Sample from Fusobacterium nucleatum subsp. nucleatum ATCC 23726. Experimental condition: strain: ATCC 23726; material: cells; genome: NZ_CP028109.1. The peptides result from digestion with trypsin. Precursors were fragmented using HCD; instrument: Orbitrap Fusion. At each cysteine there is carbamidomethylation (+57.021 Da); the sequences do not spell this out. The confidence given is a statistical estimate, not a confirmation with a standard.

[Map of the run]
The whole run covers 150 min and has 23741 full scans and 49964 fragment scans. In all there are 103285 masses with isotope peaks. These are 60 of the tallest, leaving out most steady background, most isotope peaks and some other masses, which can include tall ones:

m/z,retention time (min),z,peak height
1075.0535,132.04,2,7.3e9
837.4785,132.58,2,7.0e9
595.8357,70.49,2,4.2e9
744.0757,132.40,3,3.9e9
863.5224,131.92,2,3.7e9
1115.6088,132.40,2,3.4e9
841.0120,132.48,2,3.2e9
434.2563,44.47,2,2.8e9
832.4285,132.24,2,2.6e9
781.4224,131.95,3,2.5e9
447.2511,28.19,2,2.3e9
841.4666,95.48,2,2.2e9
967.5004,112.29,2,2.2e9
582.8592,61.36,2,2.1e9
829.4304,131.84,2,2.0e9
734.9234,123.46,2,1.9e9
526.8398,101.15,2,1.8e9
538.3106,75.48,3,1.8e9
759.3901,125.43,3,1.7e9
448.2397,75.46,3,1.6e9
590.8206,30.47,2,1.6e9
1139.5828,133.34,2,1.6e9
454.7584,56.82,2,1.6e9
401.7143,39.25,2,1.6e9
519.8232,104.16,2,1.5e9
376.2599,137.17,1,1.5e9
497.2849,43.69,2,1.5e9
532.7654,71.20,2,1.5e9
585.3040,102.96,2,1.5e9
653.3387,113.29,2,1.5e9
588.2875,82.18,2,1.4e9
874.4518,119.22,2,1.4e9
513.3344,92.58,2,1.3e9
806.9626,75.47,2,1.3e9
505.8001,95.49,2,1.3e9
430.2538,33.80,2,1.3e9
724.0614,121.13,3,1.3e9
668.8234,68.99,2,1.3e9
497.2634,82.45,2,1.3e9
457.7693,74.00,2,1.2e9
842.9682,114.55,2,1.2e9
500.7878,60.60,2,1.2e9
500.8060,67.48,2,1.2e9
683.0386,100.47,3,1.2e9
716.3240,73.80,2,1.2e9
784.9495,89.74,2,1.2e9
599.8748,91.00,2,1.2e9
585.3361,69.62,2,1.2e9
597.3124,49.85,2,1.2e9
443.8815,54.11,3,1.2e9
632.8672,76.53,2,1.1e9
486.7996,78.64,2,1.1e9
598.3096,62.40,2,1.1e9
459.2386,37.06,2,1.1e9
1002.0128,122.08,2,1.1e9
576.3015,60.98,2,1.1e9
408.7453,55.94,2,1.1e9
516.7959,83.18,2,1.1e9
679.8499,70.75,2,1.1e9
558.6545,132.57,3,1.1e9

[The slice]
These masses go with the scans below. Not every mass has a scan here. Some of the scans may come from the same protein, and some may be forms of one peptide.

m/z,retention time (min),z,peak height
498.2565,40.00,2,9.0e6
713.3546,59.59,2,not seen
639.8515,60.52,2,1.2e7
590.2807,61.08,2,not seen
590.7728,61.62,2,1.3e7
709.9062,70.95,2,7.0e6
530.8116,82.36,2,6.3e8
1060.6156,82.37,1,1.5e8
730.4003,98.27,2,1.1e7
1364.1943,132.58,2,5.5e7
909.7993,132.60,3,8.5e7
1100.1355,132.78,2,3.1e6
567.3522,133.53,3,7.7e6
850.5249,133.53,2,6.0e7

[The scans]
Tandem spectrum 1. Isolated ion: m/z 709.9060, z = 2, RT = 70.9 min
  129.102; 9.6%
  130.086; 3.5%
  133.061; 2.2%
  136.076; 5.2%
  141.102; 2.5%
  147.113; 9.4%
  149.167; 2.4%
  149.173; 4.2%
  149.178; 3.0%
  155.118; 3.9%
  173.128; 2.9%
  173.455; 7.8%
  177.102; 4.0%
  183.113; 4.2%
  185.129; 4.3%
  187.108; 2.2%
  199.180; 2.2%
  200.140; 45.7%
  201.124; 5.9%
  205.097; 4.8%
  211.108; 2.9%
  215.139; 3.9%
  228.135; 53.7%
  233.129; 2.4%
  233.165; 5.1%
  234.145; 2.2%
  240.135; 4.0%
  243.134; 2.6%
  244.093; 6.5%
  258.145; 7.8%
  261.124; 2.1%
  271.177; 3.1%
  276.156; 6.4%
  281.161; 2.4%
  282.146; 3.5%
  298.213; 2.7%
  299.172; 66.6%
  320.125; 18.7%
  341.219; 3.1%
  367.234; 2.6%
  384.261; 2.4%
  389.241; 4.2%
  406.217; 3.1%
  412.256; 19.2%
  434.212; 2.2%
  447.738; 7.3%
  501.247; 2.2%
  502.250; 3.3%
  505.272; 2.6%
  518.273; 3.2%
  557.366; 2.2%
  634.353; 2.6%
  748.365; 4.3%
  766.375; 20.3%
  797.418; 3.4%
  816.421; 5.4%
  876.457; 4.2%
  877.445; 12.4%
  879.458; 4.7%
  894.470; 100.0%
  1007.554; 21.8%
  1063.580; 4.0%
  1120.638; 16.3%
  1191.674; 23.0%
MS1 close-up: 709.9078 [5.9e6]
Best match: NIALIPYTRTEK
Certainty: very strong, 99%
Source protein: Small ribosomal subunit protein bS18 (rpsR, Q8RIE4)
Assigned peaks: y1-H2O at 129.102, y1-NH3 at 130.086, imm(Y) at 136.076, y1 at 147.113, int IA at 185.129, a2 at 200.140, b2-NH3 at 211.108, b2 at 228.135, int PY-CO at 233.129, y2-H2O at 258.145, int PY at 261.124, a3 at 271.177, y2 at 276.156, b3-H2O at 281.161, b3-NH3 at 282.146, int IAL at 298.213, b3 at 299.172, a4 at 384.261, b4 at 412.256, y7++ at 447.738, int PYTR at 518.273, y5 at 634.353, int PYTRTE at 748.365, y6 at 797.418, y7-H2O at 876.457, y7-NH3 at 877.445, y7 at 894.470, y8 at 1007.554, y9 at 1120.638, y10 at 1191.674

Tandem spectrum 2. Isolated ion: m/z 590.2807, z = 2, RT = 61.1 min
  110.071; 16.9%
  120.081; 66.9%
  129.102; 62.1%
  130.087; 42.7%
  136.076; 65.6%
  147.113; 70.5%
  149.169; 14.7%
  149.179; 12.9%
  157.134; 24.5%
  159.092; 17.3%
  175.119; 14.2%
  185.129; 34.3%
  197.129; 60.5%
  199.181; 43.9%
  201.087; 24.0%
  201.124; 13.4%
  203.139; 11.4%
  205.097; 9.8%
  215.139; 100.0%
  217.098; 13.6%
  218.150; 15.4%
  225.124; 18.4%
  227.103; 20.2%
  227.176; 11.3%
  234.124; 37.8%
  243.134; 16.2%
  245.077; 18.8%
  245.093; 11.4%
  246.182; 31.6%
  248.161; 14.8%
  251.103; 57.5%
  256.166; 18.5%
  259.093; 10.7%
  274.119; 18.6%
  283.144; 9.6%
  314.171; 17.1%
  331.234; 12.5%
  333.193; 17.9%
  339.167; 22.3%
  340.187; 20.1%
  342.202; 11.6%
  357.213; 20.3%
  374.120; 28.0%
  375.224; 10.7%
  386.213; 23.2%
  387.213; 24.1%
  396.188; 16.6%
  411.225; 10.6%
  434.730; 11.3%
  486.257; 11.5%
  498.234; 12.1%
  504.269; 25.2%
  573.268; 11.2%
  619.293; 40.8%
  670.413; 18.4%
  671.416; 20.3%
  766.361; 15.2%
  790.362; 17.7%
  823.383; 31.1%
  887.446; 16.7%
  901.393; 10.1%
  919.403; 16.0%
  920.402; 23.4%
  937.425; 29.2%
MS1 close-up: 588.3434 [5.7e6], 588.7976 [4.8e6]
Best match: ELNGFDEEVK
Certainty: very strong, 99%
Source protein: Nucleotide-binding protein FN1089 (FN1089, Q8REL1)
Assigned peaks: imm(F) at 120.081, y1-H2O at 129.102, y1-NH3 at 130.087, y1 at 147.113, a2 at 215.139, b2-H2O at 225.124, b2 at 243.134, y2 at 246.182, b3-H2O at 339.167, y3-H2O at 357.213, int DEE at 374.120, y3 at 375.224, b4-H2O at 396.188, y4-H2O at 486.257, y4 at 504.269, y5 at 619.293, y6 at 766.361, y7 at 823.383, y8-NH3 at 920.402, y8 at 937.425

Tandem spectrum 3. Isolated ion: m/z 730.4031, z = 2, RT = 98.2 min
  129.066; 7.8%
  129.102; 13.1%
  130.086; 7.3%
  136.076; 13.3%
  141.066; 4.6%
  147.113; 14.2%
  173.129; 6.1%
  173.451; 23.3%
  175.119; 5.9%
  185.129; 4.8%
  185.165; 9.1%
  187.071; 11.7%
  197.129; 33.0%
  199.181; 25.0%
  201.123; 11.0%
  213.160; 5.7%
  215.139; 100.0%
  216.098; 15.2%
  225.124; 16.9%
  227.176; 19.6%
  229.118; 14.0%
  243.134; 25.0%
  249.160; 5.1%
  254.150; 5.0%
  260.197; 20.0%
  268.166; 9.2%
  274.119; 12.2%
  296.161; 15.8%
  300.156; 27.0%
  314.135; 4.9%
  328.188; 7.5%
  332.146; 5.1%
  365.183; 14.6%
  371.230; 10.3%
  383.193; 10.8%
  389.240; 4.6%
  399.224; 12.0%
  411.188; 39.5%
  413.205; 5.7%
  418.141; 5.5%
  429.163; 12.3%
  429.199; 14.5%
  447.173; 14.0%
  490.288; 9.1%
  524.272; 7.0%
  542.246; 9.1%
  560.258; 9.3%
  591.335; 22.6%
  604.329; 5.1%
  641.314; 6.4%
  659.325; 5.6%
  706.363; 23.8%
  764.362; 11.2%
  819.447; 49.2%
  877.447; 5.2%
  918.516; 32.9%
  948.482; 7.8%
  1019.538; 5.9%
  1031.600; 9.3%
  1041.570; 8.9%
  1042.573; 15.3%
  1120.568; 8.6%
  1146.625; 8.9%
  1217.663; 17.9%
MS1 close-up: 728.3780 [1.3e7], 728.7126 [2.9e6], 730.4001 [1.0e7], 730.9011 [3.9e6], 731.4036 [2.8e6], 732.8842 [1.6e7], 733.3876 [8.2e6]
Best match: EIADLVIDTTEIK
Certainty: strong, 90%
Source protein: Nucleotide-binding protein FN1089 (FN1089, Q8REL1)
Assigned peaks: y1-H2O at 129.102, y1-NH3 at 130.086, y1 at 147.113, int IA at 185.129, int LV-CO at 185.165, int AD at 187.071, int DL-CO at 201.123, int LV at 213.160, a2 at 215.139, b2-H2O at 225.124, int DL at 229.118, b2 at 243.134, y2 at 260.197, b3-H2O at 296.161, int IAD at 300.156, int TTE-H2O at 314.135, int DLV at 328.188, int TTE at 332.146, y3-H2O at 371.230, y3 at 389.240, int ADLV at 399.224, b4-H2O at 411.188, b4 at 429.199, int DTTE at 447.173, y4 at 490.288, b5-H2O at 524.272, y5 at 591.335, y6 at 706.363, y7 at 819.447, y8 at 918.516, y9 at 1031.600, y10 at 1146.625, y11 at 1217.663
Probable second peptide in the scan: LIITAAICGAEVTK (2+), giving b2 at 227.176, y6 at 604.329, y7 at 764.362, y8 at 877.447, y9 at 948.482, y11 at 1120.568

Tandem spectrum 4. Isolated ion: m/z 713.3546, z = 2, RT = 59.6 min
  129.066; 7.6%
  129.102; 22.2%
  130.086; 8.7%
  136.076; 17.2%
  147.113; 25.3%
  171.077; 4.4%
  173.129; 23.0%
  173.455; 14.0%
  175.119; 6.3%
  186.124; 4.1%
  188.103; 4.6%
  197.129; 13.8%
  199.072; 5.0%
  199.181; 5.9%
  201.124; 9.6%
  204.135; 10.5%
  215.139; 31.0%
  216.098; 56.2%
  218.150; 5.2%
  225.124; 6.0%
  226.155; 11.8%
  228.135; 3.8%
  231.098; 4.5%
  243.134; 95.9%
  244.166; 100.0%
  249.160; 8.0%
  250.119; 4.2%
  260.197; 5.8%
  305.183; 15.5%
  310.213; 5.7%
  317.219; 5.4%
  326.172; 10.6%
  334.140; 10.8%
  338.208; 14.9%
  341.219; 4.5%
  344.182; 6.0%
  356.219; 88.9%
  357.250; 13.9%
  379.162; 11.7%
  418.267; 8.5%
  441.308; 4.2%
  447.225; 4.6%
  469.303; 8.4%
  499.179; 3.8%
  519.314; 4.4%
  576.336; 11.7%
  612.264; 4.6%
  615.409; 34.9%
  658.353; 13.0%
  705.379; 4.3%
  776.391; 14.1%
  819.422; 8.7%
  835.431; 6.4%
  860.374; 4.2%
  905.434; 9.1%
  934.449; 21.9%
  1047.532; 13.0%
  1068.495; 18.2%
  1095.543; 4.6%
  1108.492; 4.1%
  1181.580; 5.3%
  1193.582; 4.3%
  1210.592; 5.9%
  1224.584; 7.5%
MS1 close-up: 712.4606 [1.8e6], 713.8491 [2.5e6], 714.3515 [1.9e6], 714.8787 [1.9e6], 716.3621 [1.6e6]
Best match: SIESGDRDFTLGK picked at isotope +1
Certainty: strong, 90%
Source protein: Uncharacterized protein (HMPREF0397_0468, D5RB83)
Assigned peaks: y1-H2O at 129.102, y1-NH3 at 130.086, y1 at 147.113, a2 at 173.129, y2-H2O at 186.124, b2 at 201.124, y2 at 204.135, y3 at 317.219, y4 at 418.267, b8 at 860.374, y10 at 1095.543, b10 at 1108.492, y11 at 1224.584

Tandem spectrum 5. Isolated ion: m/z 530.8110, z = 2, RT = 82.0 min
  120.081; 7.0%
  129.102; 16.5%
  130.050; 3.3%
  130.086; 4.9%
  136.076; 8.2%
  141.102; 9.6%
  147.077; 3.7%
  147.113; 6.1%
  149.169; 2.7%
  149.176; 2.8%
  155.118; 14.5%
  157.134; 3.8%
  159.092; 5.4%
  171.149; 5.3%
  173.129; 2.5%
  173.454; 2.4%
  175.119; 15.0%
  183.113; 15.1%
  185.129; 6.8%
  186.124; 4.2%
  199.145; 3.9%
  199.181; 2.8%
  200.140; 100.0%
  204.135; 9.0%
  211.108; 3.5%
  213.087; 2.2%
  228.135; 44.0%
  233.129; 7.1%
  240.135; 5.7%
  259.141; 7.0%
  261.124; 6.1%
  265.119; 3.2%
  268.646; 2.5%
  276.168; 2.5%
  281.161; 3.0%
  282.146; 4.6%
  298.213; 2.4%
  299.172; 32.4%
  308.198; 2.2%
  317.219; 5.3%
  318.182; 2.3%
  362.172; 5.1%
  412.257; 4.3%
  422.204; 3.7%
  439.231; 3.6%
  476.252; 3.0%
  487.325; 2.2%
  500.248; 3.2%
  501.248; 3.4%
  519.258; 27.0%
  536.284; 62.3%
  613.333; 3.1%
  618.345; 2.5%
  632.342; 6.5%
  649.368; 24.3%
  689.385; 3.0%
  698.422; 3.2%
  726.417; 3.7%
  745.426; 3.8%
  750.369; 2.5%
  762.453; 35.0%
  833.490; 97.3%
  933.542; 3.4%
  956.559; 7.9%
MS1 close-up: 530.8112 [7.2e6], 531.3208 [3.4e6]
Relative to scan 1, the neutral mass is about 358.19 Da lighter. Recurring here: that scan's b2, b3 and b4. Shifted by that mass, divided by the ion's charge: that scan's y5 to 276.168 (y2 here), y6 to 439.231 (y3 here), y7 to 536.284 (y4 here), y7++ to 268.646 (y4++ here), y8 to 649.368 (y5 here).
Best match: NIALIPYTR
Certainty: very strong, 99%
Source protein: Small ribosomal subunit protein bS18 (rpsR, Q8RIE4)
Assigned peaks: imm(Y) at 136.076, int IA-CO at 157.134, y1 at 175.119, int IA at 185.129, a2 at 200.140, b2-NH3 at 211.108, b2 at 228.135, int PY-CO at 233.129, y2-NH3 at 259.141, int PY at 261.124, int YT at 265.119, y4++ at 268.646, y2 at 276.168, b3-H2O at 281.161, b3-NH3 at 282.146, int IAL at 298.213, b3 at 299.172, int PYT at 362.172, b4 at 412.257, y3-NH3 at 422.204, y3 at 439.231, y4-NH3 at 519.258, y4 at 536.284, y5-NH3 at 632.342, y5 at 649.368, y6-NH3 at 745.426, y6 at 762.453, y7 at 833.490

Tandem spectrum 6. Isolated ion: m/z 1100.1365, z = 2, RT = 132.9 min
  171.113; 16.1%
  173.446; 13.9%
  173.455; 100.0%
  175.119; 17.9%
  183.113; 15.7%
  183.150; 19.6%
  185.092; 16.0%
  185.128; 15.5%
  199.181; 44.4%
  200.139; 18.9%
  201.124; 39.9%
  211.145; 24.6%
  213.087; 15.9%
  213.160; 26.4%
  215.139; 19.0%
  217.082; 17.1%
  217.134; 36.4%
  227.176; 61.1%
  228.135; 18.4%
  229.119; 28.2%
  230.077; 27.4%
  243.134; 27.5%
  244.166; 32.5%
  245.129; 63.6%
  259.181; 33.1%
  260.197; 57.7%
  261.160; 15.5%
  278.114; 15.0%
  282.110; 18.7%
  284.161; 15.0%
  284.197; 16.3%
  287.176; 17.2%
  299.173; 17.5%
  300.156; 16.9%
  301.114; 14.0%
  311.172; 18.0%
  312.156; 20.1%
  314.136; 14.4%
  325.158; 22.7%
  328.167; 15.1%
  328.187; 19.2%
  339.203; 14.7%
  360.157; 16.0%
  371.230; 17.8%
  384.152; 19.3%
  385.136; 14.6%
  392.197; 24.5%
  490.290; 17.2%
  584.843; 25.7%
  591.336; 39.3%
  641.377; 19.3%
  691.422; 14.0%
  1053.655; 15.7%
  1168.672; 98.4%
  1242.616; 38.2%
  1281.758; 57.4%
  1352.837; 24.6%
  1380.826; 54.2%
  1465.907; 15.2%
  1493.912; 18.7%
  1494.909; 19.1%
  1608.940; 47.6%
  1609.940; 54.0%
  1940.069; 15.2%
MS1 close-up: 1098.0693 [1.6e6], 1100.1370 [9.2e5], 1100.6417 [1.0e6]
Compared with scan 3, the neutral mass is about 739.47 Da heavier. The peaks in common include scan 3's y2, y4 and y5. Shifted by that mass: scan 3's b4 to 1168.672 (b10 here).
Best match: ILFPIREIADLVIDTTEIK
Certainty: very strong, 99%
Source protein: Nucleotide-binding protein FN1089 (FN1089, Q8REL1)
Assigned peaks: a2 at 199.181, b2 at 227.176, y2 at 260.197, int IAD at 300.156, int DLV at 328.187, y3-H2O at 371.230, y4 at 490.290, b10++ at 584.843, y5 at 591.336, b11++ at 641.377, b9 at 1053.655, b10 at 1168.672, b11 at 1281.758, a12 at 1352.837, b12 at 1380.826, b13 at 1493.912, b13 iso1 at 1494.909, b14 at 1608.940, b14 iso1 at 1609.940, b17 at 1940.069

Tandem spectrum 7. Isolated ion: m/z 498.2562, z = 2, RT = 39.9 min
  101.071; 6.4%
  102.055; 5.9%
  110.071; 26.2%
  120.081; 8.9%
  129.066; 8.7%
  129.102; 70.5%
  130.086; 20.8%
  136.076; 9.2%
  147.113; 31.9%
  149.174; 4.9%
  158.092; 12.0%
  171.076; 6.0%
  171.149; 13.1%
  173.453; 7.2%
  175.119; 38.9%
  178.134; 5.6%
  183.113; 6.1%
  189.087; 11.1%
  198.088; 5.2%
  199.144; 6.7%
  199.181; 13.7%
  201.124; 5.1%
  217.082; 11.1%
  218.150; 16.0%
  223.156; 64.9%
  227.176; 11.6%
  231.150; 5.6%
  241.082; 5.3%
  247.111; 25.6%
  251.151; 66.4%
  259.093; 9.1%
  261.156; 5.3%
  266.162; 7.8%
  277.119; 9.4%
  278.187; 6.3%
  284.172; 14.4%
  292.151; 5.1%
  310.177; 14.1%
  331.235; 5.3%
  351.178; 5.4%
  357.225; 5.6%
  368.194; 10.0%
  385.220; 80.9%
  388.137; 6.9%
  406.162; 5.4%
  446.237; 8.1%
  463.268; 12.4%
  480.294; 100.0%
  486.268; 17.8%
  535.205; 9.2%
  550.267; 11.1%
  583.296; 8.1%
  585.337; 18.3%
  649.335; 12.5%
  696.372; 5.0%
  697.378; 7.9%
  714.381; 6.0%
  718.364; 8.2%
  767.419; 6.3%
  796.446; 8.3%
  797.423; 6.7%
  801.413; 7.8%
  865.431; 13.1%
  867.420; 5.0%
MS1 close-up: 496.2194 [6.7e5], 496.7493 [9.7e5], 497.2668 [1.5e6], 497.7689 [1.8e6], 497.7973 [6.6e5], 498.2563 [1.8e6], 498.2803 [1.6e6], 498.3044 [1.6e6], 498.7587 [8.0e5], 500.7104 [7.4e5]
Best match: KAEEIDYK
Certainty: weak, 50%
Other candidates: something unlisted (weak, 50%)
Source protein: Small ribosomal subunit protein bS18 (rpsR, Q8RIE4), if the peptide is right
Assigned peaks: imm(E) at 102.055, y1-H2O at 129.102, y1-NH3 at 130.086, imm(Y) at 136.076, y1 at 147.113, b2-NH3 at 183.113, y2 at 310.177, y7 at 867.420

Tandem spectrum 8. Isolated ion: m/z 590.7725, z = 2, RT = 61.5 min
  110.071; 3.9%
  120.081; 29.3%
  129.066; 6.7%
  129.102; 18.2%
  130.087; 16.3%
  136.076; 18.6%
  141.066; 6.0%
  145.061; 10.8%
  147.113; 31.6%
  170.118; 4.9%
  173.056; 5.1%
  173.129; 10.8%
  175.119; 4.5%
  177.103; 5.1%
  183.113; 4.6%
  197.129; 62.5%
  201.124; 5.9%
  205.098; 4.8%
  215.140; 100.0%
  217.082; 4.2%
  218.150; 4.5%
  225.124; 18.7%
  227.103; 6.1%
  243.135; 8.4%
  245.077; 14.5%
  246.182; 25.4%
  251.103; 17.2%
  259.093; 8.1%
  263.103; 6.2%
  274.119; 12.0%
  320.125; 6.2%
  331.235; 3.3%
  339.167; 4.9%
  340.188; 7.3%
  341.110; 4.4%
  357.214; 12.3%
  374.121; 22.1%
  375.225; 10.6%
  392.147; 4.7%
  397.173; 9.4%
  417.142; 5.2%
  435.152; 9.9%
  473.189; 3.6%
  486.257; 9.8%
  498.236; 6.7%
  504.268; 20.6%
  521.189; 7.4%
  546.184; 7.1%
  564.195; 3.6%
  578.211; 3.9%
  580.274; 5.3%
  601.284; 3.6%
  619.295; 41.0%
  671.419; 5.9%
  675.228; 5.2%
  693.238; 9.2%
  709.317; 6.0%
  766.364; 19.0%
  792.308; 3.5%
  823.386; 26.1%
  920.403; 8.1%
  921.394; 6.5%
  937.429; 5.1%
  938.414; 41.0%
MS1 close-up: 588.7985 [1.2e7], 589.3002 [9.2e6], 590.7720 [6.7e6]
Relative to scan 2, the neutral mass is about 0.98 Da heavier. Recurring here: scan 2's b2, y1, y2, y3, y4, y5, y6 and y7. Moved by the same mass: that scan's y8 to 938.414.
Best match: ELN[Deamidated]GFDEEVK
Certainty: very strong, 99%
Source protein: Nucleotide-binding protein FN1089 (FN1089, Q8REL1)
Assigned peaks: imm(F) at 120.081, y1-H2O at 129.102, y1-NH3 at 130.087, int N[Deamidated]G-CO at 145.061, y1 at 147.113, int N[Deamidated]G at 173.056, int GF-CO at 177.103, int GF at 205.098, a2 at 215.140, int DE-CO at 217.082, b2-H2O at 225.124, b2 at 243.135, int DE at 245.077, y2 at 246.182, int EE at 259.093, int FD at 263.103, int N[Deamidated]GF at 320.125, y3-H2O at 357.214, int DEE at 374.121, y3 at 375.225, int FDE at 392.147, b4-H2O at 397.173, int N[Deamidated]GFD at 435.152, int DEEV at 473.189, y4-H2O at 486.257, y4 at 504.268, int FDEE at 521.189, y5-H2O at 601.284, y5 at 619.295, y6 at 766.364, y7 at 823.386, y8-H2O at 920.403, y8-NH3 at 921.394, y8 at 938.414

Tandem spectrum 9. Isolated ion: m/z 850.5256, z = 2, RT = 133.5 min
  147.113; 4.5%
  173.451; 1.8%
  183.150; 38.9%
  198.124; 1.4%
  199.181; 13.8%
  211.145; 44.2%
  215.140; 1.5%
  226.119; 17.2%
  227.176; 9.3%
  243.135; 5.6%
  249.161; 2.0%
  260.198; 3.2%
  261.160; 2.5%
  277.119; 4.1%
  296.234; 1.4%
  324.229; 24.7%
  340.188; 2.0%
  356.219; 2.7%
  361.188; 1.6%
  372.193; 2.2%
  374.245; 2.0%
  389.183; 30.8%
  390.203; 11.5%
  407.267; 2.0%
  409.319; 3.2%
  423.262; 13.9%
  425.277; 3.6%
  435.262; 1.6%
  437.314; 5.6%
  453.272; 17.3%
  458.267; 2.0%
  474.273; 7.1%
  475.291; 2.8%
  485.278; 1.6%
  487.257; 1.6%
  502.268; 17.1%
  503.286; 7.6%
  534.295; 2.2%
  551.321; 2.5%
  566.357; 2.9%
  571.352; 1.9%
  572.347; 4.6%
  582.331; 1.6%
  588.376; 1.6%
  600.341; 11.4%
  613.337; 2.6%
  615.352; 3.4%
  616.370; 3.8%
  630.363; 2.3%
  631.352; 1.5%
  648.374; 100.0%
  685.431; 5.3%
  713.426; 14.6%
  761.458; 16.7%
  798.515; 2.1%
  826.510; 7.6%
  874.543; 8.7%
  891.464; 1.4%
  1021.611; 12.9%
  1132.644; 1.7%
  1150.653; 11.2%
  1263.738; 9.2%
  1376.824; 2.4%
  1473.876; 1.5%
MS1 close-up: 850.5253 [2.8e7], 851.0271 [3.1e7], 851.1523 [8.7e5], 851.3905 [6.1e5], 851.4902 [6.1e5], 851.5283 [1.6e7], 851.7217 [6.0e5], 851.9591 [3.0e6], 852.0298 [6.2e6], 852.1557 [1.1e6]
Best match: LLPLLEFLIPQYIK
Certainty: very strong, 99%
Source protein: Nucleotide-binding protein FN1089 (FN1089, Q8REL1)
Assigned peaks: y1 at 147.113, int LP-CO at 183.150, int PQ-CO at 198.124, a2 at 199.181, int LP at 211.145, int LE-CO at 215.140, int PQ at 226.119, b2 at 227.176, int LE at 243.135, y2 at 260.198, int FL at 261.160, int EF at 277.119, a3 at 296.234, b3 at 324.229, int LLE at 356.219, int LEF-H2O at 372.193, int FLI at 374.245, int PQY at 389.183, int LEF at 390.203, a4 at 409.319, y3 at 423.262, b4 at 437.314, int PLLE at 453.272, int IPQY at 502.268, int LLEF at 503.286, y4-NH3 at 534.295, y4 at 551.321, int PLLEF at 600.341, y5-NH3 at 631.352, y5 at 648.374, int PLLEFL at 713.426, y6 at 761.458, a7 at 798.515, b7 at 826.510, y7 at 874.543, y8 at 1021.611, y9-H2O at 1132.644, y9 at 1150.653, y10 at 1263.738, y11 at 1376.824, y12 at 1473.876

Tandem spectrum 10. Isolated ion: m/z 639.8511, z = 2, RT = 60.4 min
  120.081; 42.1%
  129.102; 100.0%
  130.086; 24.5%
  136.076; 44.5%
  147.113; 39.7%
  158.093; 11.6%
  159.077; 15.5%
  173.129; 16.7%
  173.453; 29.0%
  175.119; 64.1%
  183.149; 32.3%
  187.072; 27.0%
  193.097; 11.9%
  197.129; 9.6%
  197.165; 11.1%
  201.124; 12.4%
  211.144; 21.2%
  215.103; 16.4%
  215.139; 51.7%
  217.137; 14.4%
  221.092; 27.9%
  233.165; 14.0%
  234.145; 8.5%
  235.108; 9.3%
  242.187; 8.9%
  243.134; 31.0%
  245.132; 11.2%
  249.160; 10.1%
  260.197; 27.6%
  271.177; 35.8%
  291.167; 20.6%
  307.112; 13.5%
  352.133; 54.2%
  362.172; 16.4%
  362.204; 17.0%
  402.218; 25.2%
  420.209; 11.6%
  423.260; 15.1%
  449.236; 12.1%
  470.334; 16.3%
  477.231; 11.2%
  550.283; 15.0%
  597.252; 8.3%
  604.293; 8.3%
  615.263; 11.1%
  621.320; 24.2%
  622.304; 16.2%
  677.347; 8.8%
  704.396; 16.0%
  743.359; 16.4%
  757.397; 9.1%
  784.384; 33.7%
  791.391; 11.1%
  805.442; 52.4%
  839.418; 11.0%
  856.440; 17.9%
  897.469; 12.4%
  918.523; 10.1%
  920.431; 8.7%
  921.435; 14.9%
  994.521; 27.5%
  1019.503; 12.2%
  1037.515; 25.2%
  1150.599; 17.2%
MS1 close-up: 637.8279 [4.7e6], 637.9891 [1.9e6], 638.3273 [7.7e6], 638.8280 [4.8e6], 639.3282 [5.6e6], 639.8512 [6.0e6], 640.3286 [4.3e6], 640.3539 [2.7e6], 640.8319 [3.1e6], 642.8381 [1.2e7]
Best match: KLEEENLYLK
Certainty: very strong, 99%
Source protein: IS3 family transposase (C7Y58_06970, A0ABN5J6S8)
Assigned peaks: y1-H2O at 129.102, y1-NH3 at 130.086, imm(Y) at 136.076, y1 at 147.113, b2 at 242.187, y2 at 260.197, b7-NH3++ at 420.209, y3 at 423.260, b6 at 743.359, b7-NH3 at 839.418, b7 at 856.440, b8 at 1019.503, y8 at 1037.515, y9 at 1150.599
Probable second peptide in the scan: ELIENSLDAGSK (2+), giving y2 at 234.145, b2 at 243.134, y3 at 291.167, y4 at 362.204, y5 at 477.231, y7 at 677.347, y8 at 791.391, y9 at 920.431

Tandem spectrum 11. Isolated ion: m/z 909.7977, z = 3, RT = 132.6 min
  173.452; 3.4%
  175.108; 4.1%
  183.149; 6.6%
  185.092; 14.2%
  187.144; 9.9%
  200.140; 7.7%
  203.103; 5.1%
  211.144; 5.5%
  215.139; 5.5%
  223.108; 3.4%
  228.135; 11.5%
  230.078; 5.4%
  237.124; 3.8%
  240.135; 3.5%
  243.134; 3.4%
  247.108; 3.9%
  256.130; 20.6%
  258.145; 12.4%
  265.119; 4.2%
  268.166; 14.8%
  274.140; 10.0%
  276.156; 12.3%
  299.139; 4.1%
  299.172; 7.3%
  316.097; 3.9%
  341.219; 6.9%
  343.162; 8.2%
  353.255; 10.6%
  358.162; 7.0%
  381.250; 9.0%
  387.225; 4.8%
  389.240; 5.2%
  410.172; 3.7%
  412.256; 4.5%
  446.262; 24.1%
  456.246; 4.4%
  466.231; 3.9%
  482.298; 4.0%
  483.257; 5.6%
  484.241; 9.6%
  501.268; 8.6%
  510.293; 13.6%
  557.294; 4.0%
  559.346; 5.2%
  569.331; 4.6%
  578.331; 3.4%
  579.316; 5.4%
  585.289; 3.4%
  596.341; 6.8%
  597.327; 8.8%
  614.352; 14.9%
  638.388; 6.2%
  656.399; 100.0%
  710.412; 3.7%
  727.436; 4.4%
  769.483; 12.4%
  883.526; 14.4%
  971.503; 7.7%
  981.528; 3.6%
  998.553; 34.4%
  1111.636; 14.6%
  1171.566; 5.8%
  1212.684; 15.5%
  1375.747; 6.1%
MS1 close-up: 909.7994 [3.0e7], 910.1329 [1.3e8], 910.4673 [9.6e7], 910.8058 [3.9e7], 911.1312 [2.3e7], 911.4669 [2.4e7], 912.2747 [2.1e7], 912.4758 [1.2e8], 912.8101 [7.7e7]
Best match: TTALNILEDMSYYTIDNLPLGLEK
Certainty: very strong, 99%
Source protein: Nucleotide-binding protein FN1089 (FN1089, Q8REL1)
Assigned peaks: a2 at 175.108, int LP-CO at 183.149, b2-H2O at 185.092, int TI-CO at 187.144, int LN-CO at 200.140, b2 at 203.103, int LP at 211.144, int TI at 215.139, int LN at 228.135, int DN at 230.078, int YT-CO at 237.124, int LE at 243.134, int YT-H2O at 247.108, b3-H2O at 256.130, y2-H2O at 258.145, int YT at 265.119, int PLG at 268.166, b3 at 274.140, y2 at 276.156, int ALN at 299.172, int LNI at 341.219, int IDN at 343.162, int LED at 358.162, int LPLG at 381.250, b4 at 387.225, y3 at 389.240, int ALNI at 412.256, y4 at 446.262, int IDNL at 456.246, b5-H2O at 483.257, b5-NH3 at 484.241, b5 at 501.268, int PLGLE at 510.293, y5 at 559.346, b6-H2O at 596.341, b6-NH3 at 597.327, b6 at 614.352, y6-H2O at 638.388, y6 at 656.399, b7-NH3 at 710.412, b7 at 727.436, y7 at 769.483, y8 at 883.526, b9 at 971.503, y9-NH3 at 981.528, y9 at 998.553, y10 at 1111.636, b11-H2O at 1171.566, y11 at 1212.684, y12 at 1375.747

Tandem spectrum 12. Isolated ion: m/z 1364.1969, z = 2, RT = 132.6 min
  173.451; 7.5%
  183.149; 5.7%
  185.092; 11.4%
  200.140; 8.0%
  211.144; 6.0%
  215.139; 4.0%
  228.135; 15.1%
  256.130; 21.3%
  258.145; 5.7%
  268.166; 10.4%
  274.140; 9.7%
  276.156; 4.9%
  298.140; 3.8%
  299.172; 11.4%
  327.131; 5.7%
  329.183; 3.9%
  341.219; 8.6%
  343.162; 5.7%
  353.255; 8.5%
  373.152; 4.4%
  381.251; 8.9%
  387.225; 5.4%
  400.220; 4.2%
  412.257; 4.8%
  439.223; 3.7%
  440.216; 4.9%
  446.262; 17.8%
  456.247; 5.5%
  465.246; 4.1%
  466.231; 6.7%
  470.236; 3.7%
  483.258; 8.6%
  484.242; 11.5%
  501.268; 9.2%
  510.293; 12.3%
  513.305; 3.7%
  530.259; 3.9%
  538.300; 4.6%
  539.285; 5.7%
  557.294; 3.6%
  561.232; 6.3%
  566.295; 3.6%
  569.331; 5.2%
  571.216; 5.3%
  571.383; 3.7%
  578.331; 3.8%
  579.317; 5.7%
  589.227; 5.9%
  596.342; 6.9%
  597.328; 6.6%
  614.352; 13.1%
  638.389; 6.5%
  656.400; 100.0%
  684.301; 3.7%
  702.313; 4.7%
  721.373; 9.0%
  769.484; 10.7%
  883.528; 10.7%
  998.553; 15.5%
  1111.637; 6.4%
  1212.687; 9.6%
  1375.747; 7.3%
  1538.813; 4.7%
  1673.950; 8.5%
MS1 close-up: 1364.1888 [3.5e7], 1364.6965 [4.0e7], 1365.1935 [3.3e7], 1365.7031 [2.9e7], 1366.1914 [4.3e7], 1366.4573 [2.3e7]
Same neutral mass as scan 11, at another charge and at about the same time. Recurring here: scan 11's y4, y6, y7, y8, y9, y10, y11 and y12.
Best match: TTALNILEDMSYYTIDNLPLGLEK
Certainty: very strong, 99%
Source protein: Nucleotide-binding protein FN1089 (FN1089, Q8REL1)
Assigned peaks: int LP-CO at 183.149, b2-H2O at 185.092, int LN-CO at 200.140, int LP at 211.144, int TI at 215.139, int LN at 228.135, b3-H2O at 256.130, y2-H2O at 258.145, int PLG at 268.166, b3 at 274.140, y2 at 276.156, int ALN at 299.172, int LNI at 341.219, int IDN at 343.162, int LPLG at 381.251, b4 at 387.225, int TALN at 400.220, int ALNI at 412.257, int DNLP at 440.216, y4 at 446.262, int IDNL at 456.247, b5-H2O at 483.258, b5-NH3 at 484.242, b5 at 501.268, int PLGLE at 510.293, b6-H2O at 596.342, b6-NH3 at 597.328, b6 at 614.352, y6-H2O at 638.389, y6 at 656.400, y7 at 769.484, y8 at 883.528, y9 at 998.553, y10 at 1111.637, y11 at 1212.687, y12 at 1375.747, y13 at 1538.813

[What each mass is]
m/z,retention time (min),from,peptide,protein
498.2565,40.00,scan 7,KAEEIDYK (only a guess),"rpsR, if the peptide is right"
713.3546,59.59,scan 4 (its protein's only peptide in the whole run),SIESGDRDFTLGK picked at isotope +1,Uncharacterized protein (D5RB83) (rests on one peptide)
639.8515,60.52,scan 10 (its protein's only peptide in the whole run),KLEEENLYLK,IS3 family transposase (A0ABN5J6S8) (rests on one peptide)
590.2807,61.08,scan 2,ELNGFDEEVK,FN1089
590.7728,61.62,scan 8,ELN[Deamidated]GFDEEVK,FN1089
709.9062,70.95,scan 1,NIALIPYTRTEK,rpsR
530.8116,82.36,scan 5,NIALIPYTR,rpsR
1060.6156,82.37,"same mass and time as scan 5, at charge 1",NIALIPYTR,rpsR
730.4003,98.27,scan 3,EIADLVIDTTEIK,FN1089
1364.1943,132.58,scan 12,TTALNILEDMSYYTIDNLPLGLEK,FN1089
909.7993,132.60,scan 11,TTALNILEDMSYYTIDNLPLGLEK,FN1089
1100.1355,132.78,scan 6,ILFPIREIADLVIDTTEIK,FN1089
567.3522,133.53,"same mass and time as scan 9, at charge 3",LLPLLEFLIPQYIK,FN1089
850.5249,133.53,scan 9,LLPLLEFLIPQYIK,FN1089

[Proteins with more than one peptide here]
- Scans 1 and 5: 2 peptides of Small ribosomal subunit protein bS18 (rpsR, Q8RIE4). These scans cover residues 61-72 of its 72 residues. Scan 7 may belong here too.
- Scans 2, 3, 6, 8, 9, 11 and 12: 5 peptides of Nucleotide-binding protein FN1089 (FN1089, Q8REL1). These scans cover residues 18-41, 120-138, 199-208 and 224-237 of its 290 residues.